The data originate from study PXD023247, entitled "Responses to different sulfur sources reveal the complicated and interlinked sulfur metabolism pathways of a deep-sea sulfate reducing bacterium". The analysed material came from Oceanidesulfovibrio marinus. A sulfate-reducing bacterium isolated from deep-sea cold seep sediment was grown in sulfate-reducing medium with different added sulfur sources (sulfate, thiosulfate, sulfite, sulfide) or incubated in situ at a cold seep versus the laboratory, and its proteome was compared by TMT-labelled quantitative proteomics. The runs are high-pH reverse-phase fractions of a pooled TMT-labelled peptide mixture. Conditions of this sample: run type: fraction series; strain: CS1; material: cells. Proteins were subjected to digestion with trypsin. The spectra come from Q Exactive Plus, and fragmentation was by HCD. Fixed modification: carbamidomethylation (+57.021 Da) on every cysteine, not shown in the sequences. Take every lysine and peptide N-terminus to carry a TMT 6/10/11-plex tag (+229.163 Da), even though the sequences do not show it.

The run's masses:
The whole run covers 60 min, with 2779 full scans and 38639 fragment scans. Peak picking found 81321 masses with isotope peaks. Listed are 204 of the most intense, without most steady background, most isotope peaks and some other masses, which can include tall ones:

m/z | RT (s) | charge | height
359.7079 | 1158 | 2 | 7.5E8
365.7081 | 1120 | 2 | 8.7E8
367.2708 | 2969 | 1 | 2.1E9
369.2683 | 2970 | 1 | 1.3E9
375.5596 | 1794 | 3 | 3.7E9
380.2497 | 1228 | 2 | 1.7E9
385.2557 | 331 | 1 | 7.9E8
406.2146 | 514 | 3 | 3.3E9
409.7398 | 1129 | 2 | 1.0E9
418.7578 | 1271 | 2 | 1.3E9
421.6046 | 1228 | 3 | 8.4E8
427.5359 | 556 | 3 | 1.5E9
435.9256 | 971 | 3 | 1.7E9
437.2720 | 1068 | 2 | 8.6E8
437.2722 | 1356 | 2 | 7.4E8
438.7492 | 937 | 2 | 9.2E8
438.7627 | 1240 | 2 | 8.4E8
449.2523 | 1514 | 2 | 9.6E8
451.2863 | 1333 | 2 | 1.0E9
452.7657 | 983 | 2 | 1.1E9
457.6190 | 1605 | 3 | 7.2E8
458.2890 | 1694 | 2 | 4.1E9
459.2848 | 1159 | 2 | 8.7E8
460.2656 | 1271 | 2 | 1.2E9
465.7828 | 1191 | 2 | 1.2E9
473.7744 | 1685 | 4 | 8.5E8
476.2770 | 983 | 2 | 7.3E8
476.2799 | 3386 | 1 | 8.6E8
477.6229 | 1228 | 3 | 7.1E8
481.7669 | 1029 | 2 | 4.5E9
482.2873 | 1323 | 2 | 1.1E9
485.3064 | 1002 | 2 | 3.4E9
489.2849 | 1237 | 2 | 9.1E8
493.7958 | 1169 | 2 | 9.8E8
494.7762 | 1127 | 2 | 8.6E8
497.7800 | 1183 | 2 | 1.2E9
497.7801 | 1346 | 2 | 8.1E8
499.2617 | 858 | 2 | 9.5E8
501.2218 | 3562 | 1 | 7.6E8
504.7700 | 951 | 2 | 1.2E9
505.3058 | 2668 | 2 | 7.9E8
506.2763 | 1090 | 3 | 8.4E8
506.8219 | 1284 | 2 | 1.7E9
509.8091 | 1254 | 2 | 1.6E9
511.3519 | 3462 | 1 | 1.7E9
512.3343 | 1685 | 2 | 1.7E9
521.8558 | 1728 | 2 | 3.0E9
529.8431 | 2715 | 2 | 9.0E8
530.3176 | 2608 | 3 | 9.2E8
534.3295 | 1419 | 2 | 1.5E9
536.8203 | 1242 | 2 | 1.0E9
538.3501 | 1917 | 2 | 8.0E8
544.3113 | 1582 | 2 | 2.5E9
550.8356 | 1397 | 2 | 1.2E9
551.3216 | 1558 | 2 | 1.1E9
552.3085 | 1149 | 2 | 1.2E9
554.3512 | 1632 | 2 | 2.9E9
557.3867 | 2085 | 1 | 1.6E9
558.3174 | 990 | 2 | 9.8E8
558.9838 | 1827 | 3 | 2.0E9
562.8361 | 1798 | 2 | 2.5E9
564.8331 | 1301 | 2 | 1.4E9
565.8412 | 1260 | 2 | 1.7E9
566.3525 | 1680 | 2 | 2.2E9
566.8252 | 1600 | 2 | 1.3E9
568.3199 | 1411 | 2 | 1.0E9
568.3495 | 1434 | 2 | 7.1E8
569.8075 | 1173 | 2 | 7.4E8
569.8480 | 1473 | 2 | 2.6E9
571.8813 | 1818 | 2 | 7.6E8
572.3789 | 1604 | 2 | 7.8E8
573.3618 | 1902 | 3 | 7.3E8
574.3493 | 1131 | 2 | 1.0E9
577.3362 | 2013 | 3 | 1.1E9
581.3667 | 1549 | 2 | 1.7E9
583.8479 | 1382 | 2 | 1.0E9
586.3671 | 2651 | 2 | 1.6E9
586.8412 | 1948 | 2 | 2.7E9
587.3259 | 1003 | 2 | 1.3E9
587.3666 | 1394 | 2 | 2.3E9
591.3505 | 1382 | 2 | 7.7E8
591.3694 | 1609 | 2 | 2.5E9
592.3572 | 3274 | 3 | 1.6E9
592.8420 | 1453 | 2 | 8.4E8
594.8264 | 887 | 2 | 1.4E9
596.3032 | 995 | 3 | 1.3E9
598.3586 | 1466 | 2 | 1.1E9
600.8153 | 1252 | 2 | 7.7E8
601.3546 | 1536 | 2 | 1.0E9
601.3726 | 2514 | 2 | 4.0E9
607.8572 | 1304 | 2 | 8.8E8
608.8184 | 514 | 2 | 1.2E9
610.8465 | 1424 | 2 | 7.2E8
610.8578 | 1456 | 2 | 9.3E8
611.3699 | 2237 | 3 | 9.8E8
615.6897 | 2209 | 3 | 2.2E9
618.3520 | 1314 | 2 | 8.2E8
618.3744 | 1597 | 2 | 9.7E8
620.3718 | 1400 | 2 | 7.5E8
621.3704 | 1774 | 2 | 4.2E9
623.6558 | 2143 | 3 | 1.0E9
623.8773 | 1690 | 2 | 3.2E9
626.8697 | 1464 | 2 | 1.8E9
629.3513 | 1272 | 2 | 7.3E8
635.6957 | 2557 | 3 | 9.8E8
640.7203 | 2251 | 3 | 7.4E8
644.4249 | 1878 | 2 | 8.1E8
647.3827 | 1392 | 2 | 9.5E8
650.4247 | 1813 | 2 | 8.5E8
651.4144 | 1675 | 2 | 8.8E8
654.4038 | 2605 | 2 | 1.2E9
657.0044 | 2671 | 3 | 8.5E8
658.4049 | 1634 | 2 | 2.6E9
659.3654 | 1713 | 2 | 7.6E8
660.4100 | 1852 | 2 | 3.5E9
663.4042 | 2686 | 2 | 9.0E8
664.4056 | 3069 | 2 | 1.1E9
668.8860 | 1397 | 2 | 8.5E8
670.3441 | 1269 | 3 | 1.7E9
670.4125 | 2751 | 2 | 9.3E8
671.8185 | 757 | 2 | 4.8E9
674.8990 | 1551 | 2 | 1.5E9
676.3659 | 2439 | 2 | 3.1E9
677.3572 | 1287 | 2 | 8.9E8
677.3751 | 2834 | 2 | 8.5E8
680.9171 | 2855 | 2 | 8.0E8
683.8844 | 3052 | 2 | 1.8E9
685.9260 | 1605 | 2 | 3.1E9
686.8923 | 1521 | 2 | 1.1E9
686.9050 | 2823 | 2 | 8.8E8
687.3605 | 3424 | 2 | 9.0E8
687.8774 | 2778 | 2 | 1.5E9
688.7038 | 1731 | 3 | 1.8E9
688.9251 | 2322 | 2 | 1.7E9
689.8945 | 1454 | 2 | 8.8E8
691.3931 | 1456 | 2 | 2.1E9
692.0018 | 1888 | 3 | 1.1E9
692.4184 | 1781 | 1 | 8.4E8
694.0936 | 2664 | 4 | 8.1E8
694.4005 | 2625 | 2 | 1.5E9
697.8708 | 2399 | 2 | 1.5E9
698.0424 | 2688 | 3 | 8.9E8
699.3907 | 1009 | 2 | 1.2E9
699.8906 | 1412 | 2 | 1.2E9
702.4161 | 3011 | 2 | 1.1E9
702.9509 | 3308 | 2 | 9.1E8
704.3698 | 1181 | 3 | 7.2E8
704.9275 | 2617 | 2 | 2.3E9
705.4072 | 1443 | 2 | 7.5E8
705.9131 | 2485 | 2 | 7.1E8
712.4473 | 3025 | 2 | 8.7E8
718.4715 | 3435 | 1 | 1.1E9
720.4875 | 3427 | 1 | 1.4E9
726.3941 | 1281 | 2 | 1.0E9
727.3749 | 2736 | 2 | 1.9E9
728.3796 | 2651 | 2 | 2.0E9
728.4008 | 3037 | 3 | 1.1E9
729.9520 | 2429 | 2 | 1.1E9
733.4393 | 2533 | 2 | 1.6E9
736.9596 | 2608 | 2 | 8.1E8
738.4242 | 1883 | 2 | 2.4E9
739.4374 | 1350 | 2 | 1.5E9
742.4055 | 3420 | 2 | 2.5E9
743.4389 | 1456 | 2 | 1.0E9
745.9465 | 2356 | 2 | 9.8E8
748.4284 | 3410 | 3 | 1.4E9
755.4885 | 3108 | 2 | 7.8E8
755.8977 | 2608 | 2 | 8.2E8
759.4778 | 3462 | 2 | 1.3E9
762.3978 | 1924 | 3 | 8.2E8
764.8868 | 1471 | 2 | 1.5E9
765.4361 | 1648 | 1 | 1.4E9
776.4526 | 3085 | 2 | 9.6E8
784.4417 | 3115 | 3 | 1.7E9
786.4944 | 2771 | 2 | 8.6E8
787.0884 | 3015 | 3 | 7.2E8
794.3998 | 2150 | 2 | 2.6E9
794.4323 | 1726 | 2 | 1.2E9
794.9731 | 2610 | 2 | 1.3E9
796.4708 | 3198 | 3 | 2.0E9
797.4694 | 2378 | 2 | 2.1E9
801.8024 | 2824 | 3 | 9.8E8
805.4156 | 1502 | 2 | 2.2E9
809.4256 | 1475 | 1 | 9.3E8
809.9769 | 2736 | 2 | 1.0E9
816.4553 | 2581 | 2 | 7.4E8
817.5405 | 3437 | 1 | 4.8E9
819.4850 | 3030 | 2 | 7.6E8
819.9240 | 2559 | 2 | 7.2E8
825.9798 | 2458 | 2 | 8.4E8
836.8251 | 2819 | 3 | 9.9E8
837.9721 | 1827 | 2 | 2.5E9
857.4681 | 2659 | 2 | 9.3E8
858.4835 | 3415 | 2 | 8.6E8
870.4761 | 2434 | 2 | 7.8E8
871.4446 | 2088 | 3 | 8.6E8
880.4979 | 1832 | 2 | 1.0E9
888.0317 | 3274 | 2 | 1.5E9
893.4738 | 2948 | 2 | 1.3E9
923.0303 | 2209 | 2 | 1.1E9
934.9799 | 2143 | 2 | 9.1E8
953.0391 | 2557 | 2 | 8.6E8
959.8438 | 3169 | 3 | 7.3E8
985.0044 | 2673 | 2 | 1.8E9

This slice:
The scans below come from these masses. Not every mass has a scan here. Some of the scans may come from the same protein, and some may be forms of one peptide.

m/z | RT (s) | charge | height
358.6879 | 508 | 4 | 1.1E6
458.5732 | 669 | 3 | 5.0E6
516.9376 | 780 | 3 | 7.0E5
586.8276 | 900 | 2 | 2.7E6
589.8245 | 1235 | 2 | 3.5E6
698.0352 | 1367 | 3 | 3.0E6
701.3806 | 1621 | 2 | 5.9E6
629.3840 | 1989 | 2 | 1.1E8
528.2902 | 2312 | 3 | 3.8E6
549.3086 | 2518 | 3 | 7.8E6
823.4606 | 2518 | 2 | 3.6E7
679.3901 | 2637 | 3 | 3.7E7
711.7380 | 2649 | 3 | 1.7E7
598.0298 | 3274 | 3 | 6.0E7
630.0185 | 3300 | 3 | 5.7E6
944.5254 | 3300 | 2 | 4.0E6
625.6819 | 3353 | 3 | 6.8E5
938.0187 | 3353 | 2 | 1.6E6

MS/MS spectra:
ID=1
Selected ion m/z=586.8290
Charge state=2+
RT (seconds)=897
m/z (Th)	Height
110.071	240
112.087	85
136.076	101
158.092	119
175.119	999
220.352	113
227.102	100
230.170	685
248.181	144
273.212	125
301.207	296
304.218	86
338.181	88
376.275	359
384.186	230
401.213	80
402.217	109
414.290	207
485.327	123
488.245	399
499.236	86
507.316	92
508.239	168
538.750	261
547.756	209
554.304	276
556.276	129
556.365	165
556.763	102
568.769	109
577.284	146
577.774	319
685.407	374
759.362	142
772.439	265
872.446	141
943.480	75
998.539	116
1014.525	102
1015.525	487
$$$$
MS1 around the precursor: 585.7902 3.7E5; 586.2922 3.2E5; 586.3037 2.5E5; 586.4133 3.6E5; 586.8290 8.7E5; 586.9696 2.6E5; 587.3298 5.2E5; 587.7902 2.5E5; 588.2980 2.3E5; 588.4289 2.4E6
Annotated peaks: 175.119 -> y1, 401.213 -> y3, 488.245 -> y4, 759.362 -> y7, 872.446 -> y8, 301.207 -> b1, 414.290 -> b2, 485.327 -> b3, 556.365 -> b4, 685.407 -> b5, 772.439 -> b6, 998.539 -> b8, 158.092 -> y1-17, 384.186 -> y3-17, 273.212 -> a1, 227.102 -> PE internal, 112.087 -> imm(R-17), 230.170 -> cleaved tag
Likeliest peptide: AIAAESPER
P(correct): 0.99
Protein: Type VI secretion system spike protein VgrG3-like C-terminal domain-containing protein (DQK91_03575, A0A6P1ZKY3)

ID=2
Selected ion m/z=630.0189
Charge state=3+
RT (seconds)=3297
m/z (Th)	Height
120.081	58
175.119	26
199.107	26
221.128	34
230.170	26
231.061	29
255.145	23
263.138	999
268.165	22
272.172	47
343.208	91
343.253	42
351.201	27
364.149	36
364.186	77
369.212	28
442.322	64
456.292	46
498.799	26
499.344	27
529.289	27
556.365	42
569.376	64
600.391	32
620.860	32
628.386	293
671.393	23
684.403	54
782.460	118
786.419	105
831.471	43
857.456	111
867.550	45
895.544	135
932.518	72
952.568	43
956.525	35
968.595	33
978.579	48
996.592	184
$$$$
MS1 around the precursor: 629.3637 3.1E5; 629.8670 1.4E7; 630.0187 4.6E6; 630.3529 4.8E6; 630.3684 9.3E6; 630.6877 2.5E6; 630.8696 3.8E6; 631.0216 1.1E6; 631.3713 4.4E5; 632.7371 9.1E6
Annotated peaks: 175.119 -> y1, 272.172 -> y2, 343.208 -> y3, 456.292 -> y4, 569.376 -> y5, 684.403 -> y6, 831.471 -> y7, 932.518 -> y8, 556.365 -> b4, 671.393 -> b5, 786.419 -> b6, 857.456 -> b7, 956.525 -> b8, 255.145 -> y2-17, 364.149 -> TFD internal, 120.081 -> imm(F), 230.170 -> cleaved tag
Likeliest peptide: GLGVDDAVTFDLLAPR
P(correct): 0.98
Protein: N-acetylneuraminate synthase (DQK91_17495, A0A6P1ZDG4)

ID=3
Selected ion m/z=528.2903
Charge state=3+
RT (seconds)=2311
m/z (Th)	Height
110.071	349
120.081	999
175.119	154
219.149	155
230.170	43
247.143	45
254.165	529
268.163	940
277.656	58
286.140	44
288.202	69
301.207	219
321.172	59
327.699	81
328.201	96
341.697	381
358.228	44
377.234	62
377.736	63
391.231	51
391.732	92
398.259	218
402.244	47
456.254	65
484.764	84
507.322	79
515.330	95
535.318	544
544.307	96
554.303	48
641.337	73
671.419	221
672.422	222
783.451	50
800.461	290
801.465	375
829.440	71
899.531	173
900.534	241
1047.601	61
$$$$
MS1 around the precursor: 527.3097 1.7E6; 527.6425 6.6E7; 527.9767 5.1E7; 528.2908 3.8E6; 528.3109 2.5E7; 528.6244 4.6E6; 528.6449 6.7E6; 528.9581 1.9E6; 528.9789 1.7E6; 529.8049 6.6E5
Annotated peaks: 175.119 -> y1, 288.202 -> y2, 554.303 -> y4, 277.656 -> y4(2+), 641.337 -> y5, 321.172 -> y5(2+), 358.228 -> b1, 544.307 -> b2, 829.440 -> b5, 110.071 -> imm(H), 230.170 -> cleaved tag
Likeliest peptide: QWVADISHELR
P(correct): 0.90
Protein: histidine kinase (E8L03_08800, A0ABX6NEN0)
Further peaks fit a co-eluting peptide: APHFVEGVINLR (3+), giving 398.259 -> b2, 402.244 -> y3, 515.330 -> y4, 535.318 -> b3, 671.419 -> y6, 800.461 -> y7, 899.531 -> y8

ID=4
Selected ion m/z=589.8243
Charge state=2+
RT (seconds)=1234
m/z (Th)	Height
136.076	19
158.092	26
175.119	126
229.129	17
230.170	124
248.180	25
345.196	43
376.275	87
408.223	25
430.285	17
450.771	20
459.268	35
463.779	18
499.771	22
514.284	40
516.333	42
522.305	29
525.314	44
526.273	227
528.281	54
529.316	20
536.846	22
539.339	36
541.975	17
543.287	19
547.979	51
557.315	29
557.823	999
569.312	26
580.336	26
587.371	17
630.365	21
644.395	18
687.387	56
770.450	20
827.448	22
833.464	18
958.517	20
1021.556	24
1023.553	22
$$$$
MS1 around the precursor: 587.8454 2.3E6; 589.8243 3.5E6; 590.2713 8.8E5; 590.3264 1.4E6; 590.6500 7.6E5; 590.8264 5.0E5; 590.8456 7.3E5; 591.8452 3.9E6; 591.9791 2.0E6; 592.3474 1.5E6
Annotated peaks: 175.119 -> y1, 345.196 -> b1, 529.316 -> b3, 630.365 -> b4, 158.092 -> y1-17, 770.450 -> y7-64, 827.448 -> b6-64, 430.285 -> a2, 557.823 -> parent-64(2+), 230.170 -> cleaved tag
Likeliest peptide: DLATM(ox)NLR
P(correct): 0.90
Protein: N-acetylneuraminate synthase (DQK91_17495, A0A6P1ZDG4)

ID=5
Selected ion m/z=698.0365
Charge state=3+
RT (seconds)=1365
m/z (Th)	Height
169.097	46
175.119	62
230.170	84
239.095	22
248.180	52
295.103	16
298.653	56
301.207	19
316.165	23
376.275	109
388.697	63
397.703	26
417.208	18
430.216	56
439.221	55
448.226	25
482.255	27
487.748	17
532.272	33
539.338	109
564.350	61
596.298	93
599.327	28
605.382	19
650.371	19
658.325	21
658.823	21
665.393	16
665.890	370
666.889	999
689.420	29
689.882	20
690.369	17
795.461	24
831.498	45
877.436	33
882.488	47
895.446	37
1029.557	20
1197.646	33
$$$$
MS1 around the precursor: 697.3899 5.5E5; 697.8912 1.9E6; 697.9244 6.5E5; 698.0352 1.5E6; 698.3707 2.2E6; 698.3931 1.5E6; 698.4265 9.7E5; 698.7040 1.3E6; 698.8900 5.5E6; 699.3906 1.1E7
Annotated peaks: 376.275 -> y1, 539.338 -> y2, 795.461 -> y4, 882.488 -> y5, 1029.557 -> y6, 1197.646 -> y8, 599.327 -> y8(2+), 482.255 -> b2, 596.298 -> b3, 298.653 -> b3(2+), 397.703 -> b5(2+), 895.446 -> b6, 448.226 -> b6(2+), 532.272 -> b8(2+), 650.371 -> y3-17, 388.697 -> b5-18(2+), 877.436 -> b6-18, 439.221 -> b6-18(2+), 487.748 -> b7-18(2+), 316.165 -> PAF internal, 230.170 -> cleaved tag
Likeliest peptide: DHNPTTPAFSQQYK
P(correct): 0.99
Protein: peptide-methionine (S)-S-oxide reductase (E8L03_05295, A0ABX6NCQ2)

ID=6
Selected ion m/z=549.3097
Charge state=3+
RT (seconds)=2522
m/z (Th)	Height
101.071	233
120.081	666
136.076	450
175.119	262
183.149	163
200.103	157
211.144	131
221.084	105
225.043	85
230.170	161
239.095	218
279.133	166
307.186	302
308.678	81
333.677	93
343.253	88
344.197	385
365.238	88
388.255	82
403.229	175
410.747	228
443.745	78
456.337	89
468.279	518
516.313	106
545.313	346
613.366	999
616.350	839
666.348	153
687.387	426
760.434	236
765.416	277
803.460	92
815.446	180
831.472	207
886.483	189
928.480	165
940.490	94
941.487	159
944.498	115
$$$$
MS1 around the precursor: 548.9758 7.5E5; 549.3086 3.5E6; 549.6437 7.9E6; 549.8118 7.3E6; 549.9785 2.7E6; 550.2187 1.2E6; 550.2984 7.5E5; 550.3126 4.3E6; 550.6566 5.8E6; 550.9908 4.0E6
Annotated peaks: 175.119 -> y1, 403.229 -> y3, 516.313 -> y4, 613.366 -> y5, 307.186 -> y5(2+), 760.434 -> y6, 831.472 -> y7, 545.313 -> b3, 616.350 -> b4, 687.387 -> b5, 815.446 -> b6, 886.483 -> b7, 183.149 -> PI-28 internal, 200.103 -> AQ internal, 211.144 -> PI internal, 101.071 -> imm(Q), 120.081 -> imm(F), 230.170 -> cleaved tag
Likeliest peptide: SLDAAQAFPIVER
P(correct): 0.99
Protein: Peptidyl-prolyl cis-trans isomerase (DQK91_06710, A0A6P1ZK03)

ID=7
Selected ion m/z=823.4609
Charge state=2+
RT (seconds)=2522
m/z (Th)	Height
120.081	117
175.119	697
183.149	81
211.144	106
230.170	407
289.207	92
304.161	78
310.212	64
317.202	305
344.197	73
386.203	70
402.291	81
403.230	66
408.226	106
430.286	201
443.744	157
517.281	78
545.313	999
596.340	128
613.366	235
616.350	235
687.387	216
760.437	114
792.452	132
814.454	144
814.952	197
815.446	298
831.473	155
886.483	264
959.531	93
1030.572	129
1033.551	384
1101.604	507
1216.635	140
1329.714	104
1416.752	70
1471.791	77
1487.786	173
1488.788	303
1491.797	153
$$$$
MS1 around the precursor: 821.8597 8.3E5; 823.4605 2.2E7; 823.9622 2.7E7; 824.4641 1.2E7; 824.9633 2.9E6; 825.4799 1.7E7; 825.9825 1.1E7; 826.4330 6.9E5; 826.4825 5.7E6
The same neutral mass as scan 6, at another charge and at about the same time. Shared peaks include scan 6's b5, b6, b7, y1, y3, y5, y6 and y7.
Annotated peaks: 175.119 -> y1, 304.161 -> y2, 403.230 -> y3, 613.366 -> y5, 760.437 -> y6, 831.473 -> y7, 959.531 -> y8, 1030.572 -> y9, 1101.604 -> y10, 1216.635 -> y11, 1329.714 -> y12, 317.202 -> b1, 430.286 -> b2, 545.313 -> b3, 616.350 -> b4, 687.387 -> b5, 815.446 -> b6, 886.483 -> b7, 1033.551 -> b8, 1471.791 -> b12, 386.203 -> y3-17, 596.340 -> y5-17, 289.207 -> a1, 402.291 -> a2, 814.454 -> parent-18(2+), 814.952 -> parent-17(2+), 183.149 -> PI-28 internal, 211.144 -> PI internal, 310.212 -> PIV internal, 120.081 -> imm(F), 230.170 -> cleaved tag
Likeliest peptide: SLDAAQAFPIVER
P(correct): 0.99
Protein: Peptidyl-prolyl cis-trans isomerase (DQK91_06710, A0A6P1ZK03)

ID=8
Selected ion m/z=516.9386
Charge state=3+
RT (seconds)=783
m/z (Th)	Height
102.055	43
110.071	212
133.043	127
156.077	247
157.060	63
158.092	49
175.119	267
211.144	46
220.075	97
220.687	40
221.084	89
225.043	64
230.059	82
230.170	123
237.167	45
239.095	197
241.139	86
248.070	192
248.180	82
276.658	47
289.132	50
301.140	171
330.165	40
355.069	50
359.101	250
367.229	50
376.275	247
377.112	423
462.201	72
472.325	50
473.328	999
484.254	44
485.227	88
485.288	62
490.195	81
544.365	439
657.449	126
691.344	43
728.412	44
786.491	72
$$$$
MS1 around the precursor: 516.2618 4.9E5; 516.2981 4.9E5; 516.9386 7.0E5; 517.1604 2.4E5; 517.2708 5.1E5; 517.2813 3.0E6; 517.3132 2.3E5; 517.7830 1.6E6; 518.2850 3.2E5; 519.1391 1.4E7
Annotated peaks: 156.077 -> y1, 728.412 -> b5, 102.055 -> imm(E), 110.071 -> imm(H), 230.170 -> cleaved tag
Likeliest peptide: NIAEAHEGTVAAH
P(correct): 0.40
Protein: histidine kinase (E8L03_08800, A0ABX6NEN0), if the peptide is right

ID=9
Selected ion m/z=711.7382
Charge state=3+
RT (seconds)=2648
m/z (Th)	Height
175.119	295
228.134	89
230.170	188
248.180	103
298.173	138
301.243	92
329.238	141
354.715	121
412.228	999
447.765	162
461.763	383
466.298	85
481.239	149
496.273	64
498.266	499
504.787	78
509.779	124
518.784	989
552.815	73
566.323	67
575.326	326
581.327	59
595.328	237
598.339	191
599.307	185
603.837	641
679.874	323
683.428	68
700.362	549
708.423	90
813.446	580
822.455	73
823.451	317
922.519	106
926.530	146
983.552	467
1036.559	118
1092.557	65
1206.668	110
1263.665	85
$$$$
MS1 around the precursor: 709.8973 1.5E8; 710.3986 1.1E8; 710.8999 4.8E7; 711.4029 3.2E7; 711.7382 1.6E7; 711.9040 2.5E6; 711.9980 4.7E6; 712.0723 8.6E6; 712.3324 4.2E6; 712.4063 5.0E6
Annotated peaks: 175.119 -> y1, 498.266 -> y4, 700.362 -> y6, 813.446 -> y7, 926.530 -> y8, 983.552 -> y9, 329.238 -> b1, 466.298 -> b2, 298.173 -> b3(2+), 708.423 -> b4, 354.715 -> b4(2+), 823.451 -> b5, 412.228 -> b5(2+), 922.519 -> b6, 461.763 -> b6(2+), 1036.559 -> b7, 518.784 -> b7(2+), 575.326 -> b8(2+), 1206.668 -> b9, 603.837 -> b9(2+), 481.239 -> y4-17, 509.779 -> b7-18(2+), 566.323 -> b8-18(2+), 595.328 -> b9-17(2+), 301.243 -> a1, 228.134 -> NL internal, 230.170 -> cleaved tag
Likeliest peptide: VHELDVNLGIITTPPER via the M+1 peak
P(correct): 0.99
Protein: Redox-sensing transcriptional repressor Rex (rex, A0A6P1ZL15)

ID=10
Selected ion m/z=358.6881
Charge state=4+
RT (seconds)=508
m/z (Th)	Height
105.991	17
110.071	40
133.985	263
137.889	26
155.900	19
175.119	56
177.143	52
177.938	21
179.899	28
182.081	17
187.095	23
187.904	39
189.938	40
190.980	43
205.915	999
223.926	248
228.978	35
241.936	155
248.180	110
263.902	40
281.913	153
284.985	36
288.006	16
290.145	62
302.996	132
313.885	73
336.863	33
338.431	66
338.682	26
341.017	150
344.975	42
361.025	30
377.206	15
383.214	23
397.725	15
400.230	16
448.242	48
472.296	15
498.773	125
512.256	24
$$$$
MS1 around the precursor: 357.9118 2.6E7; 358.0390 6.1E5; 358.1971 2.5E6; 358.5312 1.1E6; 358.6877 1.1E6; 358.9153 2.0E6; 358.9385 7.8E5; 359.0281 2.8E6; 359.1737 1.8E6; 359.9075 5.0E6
Annotated peaks: none
Likeliest peptide: unknown

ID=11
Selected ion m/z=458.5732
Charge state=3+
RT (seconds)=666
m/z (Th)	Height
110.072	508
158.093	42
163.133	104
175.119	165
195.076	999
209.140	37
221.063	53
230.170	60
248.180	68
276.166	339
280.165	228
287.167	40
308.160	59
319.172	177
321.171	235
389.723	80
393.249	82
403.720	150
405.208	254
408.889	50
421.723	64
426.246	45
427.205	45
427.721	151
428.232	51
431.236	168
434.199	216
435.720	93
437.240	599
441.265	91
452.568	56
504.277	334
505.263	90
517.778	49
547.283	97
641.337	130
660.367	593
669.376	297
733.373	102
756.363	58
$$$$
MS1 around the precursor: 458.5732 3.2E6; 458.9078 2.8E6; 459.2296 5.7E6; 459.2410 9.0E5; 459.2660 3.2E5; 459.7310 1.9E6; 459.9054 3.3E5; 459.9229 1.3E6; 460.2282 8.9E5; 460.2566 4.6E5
Annotated peaks: 175.119 -> y1, 276.166 -> y2, 405.208 -> y3, 504.277 -> y4, 641.337 -> y5, 321.171 -> y5(2+), 756.363 -> y6, 505.263 -> b2, 733.373 -> b4, 435.720 -> b5(2+), 158.093 -> y1-17, 441.265 -> b2-64, 669.376 -> b4-64, 427.205 -> b5-17(2+), 437.240 -> parent-64(3+), 452.568 -> parent-18(3+), 110.072 -> imm(H), 230.170 -> cleaved tag
Likeliest peptide: M(ox)QLDHVETR
P(correct): 0.99
Protein: Divergent polysaccharide deacetylase family protein (E8L03_06140, A0ABX6NED5)

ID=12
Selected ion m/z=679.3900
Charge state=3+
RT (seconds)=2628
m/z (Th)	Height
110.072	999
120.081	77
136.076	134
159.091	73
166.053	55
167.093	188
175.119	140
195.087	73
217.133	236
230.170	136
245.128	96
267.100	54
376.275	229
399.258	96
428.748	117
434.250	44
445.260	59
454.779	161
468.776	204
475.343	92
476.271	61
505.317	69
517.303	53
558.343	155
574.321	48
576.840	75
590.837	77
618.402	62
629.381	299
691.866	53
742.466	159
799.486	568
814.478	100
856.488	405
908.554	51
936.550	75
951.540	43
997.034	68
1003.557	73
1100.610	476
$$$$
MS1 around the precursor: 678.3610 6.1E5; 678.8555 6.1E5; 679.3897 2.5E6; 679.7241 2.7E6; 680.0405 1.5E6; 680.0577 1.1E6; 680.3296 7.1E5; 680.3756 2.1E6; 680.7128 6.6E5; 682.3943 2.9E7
Annotated peaks: 175.119 -> y1, 856.488 -> y8, 428.748 -> y8(2+), 1003.557 -> y9, 1100.610 -> y10, 445.260 -> b3, 558.343 -> b4, 629.381 -> b5, 742.466 -> b6, 799.486 -> b7, 936.550 -> b8, 468.776 -> b8(2+), 517.303 -> b9(2+), 590.837 -> b10(2+), 908.554 -> a8, 167.093 -> GH-28 internal, 195.087 -> GH internal, 217.133 -> PF-28 internal, 245.128 -> PF internal, 110.072 -> imm(H), 120.081 -> imm(F), 230.170 -> cleaved tag
Likeliest peptide: GSAIAIGHPFPETLAGLR
P(correct): 0.99
Protein: Divergent polysaccharide deacetylase family protein (E8L03_06140, A0ABX6NED5)

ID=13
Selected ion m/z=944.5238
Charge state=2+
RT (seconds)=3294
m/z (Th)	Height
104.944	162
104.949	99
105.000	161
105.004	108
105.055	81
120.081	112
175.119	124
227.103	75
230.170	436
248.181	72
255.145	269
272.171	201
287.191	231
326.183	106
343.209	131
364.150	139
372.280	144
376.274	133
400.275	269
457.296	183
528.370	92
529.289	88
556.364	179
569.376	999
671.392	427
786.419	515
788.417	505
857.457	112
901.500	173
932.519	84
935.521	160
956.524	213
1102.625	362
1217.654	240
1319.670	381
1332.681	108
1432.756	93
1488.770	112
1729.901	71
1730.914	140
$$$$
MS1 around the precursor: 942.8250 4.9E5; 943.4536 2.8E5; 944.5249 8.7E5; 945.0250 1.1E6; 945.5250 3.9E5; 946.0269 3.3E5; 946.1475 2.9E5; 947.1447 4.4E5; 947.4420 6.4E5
Same neutral mass as scan 2, at another charge and at about the same time. Recurring here: that scan's b6, b7, b8, y1, y2, y3, y5 and y8.
Annotated peaks: 175.119 -> y1, 272.171 -> y2, 343.209 -> y3, 569.376 -> y5, 932.519 -> y8, 1102.625 -> y10, 1217.654 -> y11, 1332.681 -> y12, 1488.770 -> y14, 287.191 -> b1, 400.275 -> b2, 457.296 -> b3, 556.364 -> b4, 671.392 -> b5, 786.419 -> b6, 857.457 -> b7, 956.524 -> b8, 1319.670 -> b11, 1432.756 -> b12, 255.145 -> y2-17, 326.183 -> y3-17, 372.280 -> a2, 528.370 -> a4, 935.521 -> parent-18(2+), 364.150 -> TFD internal, 120.081 -> imm(F), 230.170 -> cleaved tag
Likeliest peptide: GLGVDDAVTFDLLAPR
P(correct): 0.99
Protein: N-acetylneuraminate synthase (DQK91_17495, A0A6P1ZDG4)

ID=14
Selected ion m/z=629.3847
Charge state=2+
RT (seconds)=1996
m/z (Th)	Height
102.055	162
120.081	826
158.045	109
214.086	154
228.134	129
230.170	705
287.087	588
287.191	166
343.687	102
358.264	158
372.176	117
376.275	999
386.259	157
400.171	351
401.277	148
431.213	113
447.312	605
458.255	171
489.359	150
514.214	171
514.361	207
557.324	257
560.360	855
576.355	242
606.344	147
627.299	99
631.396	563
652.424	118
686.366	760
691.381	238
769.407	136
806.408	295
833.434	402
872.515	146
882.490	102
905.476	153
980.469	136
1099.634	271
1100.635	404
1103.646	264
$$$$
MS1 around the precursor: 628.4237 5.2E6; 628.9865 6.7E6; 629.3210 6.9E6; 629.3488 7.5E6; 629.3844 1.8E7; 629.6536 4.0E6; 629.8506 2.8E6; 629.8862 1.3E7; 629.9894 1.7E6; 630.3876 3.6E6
Annotated peaks: 376.275 -> y1, 489.359 -> y2, 652.424 -> y3, 287.191 -> b1, 386.259 -> b2, 606.344 -> b4, 769.407 -> b5, 882.490 -> b6, 358.264 -> a2, 230.170 -> cleaved tag
Likeliest peptide: GVGYYIK
P(correct): 0.99
Protein: Redox-sensing transcriptional repressor Rex (rex, A0A6P1ZL15)
Further peaks fit a co-eluting peptide: NNVEFM(ox)VDDEAK (3+), giving 447.312 -> y2, 458.255 -> b2, 557.324 -> b3, 576.355 -> y3, 686.366 -> b4, 691.381 -> y4, 806.408 -> y5, 833.434 -> b5, 905.476 -> y6, 980.469 -> b6

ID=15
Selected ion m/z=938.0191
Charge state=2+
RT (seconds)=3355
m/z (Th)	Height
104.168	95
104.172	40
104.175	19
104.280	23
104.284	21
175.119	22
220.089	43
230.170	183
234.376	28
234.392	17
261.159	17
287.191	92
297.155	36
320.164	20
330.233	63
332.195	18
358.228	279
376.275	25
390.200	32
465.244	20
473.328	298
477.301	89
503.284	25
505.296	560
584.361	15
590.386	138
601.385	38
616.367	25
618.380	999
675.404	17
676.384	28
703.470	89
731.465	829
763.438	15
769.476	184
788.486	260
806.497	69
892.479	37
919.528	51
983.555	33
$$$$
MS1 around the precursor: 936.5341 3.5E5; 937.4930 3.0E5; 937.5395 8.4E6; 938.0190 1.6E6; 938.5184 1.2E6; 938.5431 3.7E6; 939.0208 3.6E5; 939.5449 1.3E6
Annotated peaks: 175.119 -> y1, 983.555 -> y8, 390.200 -> b1, 503.284 -> b2, 616.367 -> b3, 763.438 -> b4, 892.479 -> b5, 230.170 -> cleaved tag
Likeliest peptide: CILFEPQLEELVR
P(correct): 0.90
Protein: Chloride channel protein (E8L03_11020, A0ABX6NFQ1)

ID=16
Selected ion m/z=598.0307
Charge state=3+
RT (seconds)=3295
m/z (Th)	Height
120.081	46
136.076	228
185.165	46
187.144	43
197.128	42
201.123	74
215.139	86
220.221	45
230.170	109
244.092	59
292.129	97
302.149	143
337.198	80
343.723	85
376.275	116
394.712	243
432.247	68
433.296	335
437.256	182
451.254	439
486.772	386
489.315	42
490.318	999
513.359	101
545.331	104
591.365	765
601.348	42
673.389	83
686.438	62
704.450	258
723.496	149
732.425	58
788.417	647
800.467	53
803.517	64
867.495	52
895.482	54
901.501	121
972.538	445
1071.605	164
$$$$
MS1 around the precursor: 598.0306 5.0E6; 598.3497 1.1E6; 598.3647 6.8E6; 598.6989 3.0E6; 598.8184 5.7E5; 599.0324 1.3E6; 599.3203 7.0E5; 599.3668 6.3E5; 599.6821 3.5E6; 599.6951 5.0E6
Annotated peaks: none
Likeliest peptide: unidentified

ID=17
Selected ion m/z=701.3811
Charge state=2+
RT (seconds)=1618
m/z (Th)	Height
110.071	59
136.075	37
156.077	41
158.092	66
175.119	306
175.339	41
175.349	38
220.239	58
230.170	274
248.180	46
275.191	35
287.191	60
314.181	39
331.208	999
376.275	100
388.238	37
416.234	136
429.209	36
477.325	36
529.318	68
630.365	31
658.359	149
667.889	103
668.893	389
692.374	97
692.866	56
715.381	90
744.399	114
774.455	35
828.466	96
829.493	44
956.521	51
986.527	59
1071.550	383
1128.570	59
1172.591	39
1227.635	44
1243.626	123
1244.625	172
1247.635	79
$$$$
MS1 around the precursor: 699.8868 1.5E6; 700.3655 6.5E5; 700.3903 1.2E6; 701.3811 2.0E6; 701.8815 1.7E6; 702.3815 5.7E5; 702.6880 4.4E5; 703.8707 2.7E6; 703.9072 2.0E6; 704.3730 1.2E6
Annotated peaks: 175.119 -> y1, 331.208 -> y3, 744.399 -> y7, 986.527 -> y9, 287.191 -> b1, 416.234 -> b2, 529.318 -> b3, 658.359 -> b4, 715.381 -> b5, 828.466 -> b6, 956.521 -> b7, 1071.550 -> b8, 1128.570 -> b9, 1227.635 -> b10, 158.092 -> y1-17, 314.181 -> y3-17, 429.209 -> y4-17, 388.238 -> a2, 630.365 -> a4, 692.374 -> parent-18(2+), 692.866 -> parent-17(2+), 230.170 -> cleaved tag
Likeliest peptide: GELEGLQDGVR
P(correct): 0.99
Protein: histidine kinase (E8L03_08800, A0ABX6NEN0)

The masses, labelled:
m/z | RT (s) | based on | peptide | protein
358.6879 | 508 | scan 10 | unknown | -
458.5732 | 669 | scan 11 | M(ox)QLDHVETR | Divergent polysaccharide deacetylase family protein (A0ABX6NED5)
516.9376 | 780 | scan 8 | NIAEAHEGTVAAH (only a guess) | histidine kinase (A0ABX6NEN0), if the peptide is right
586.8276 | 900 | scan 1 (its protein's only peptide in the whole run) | AIAAESPER | Type VI secretion system spike protein VgrG3-like C-terminal domain-containing protein (A0A6P1ZKY3) (rests on one peptide)
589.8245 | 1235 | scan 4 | DLATM(ox)NLR | N-acetylneuraminate synthase (A0A6P1ZDG4)
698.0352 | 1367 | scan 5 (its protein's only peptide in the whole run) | DHNPTTPAFSQQYK | peptide-methionine (S)-S-oxide reductase (A0ABX6NCQ2) (rests on one peptide)
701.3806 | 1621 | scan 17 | GELEGLQDGVR | histidine kinase (A0ABX6NEN0)
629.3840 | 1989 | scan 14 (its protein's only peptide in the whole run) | GVGYYIK | rex (rests on one peptide)
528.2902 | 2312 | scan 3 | QWVADISHELR | histidine kinase (A0ABX6NEN0)
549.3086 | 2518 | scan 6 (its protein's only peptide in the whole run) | SLDAAQAFPIVER | Peptidyl-prolyl cis-trans isomerase (A0A6P1ZK03) (rests on one peptide)
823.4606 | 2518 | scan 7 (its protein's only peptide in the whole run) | SLDAAQAFPIVER | Peptidyl-prolyl cis-trans isomerase (A0A6P1ZK03) (rests on one peptide)
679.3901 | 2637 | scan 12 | GSAIAIGHPFPETLAGLR | Divergent polysaccharide deacetylase family protein (A0ABX6NED5)
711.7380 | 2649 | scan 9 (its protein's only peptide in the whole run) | VHELDVNLGIITTPPER via the M+1 peak | rex (rests on one peptide)
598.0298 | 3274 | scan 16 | unknown | -
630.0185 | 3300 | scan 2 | GLGVDDAVTFDLLAPR | N-acetylneuraminate synthase (A0A6P1ZDG4)
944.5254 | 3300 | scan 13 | GLGVDDAVTFDLLAPR | N-acetylneuraminate synthase (A0A6P1ZDG4)
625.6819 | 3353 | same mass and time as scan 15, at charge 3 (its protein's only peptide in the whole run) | CILFEPQLEELVR | Chloride channel protein (A0ABX6NFQ1) (rests on one peptide)
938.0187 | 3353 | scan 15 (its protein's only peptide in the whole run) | CILFEPQLEELVR | Chloride channel protein (A0ABX6NFQ1) (rests on one peptide)

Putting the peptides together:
- Scans 2, 4 and 13: 2 peptides of N-acetylneuraminate synthase (DQK91_17495, A0A6P1ZDG4). These scans cover residues 191-198 and 337-352 of its 356 residues.
- Scans 3 and 17: 2 peptides of histidine kinase (E8L03_08800, A0ABX6NEN0). These scans cover residues 274-284 and 292-302 of its 495 residues. Scan 8 may belong here too.
- Scans 9 and 14: 2 peptides of Redox-sensing transcriptional repressor Rex (rex, A0A6P1ZL15). These scans cover residues 70-76 and 149-165 of its 219 residues.
- Scans 11 and 12: 2 peptides of Divergent polysaccharide deacetylase family protein (E8L03_06140, A0ABX6NED5). These scans cover residues 142-150 and 411-428 of its 464 residues.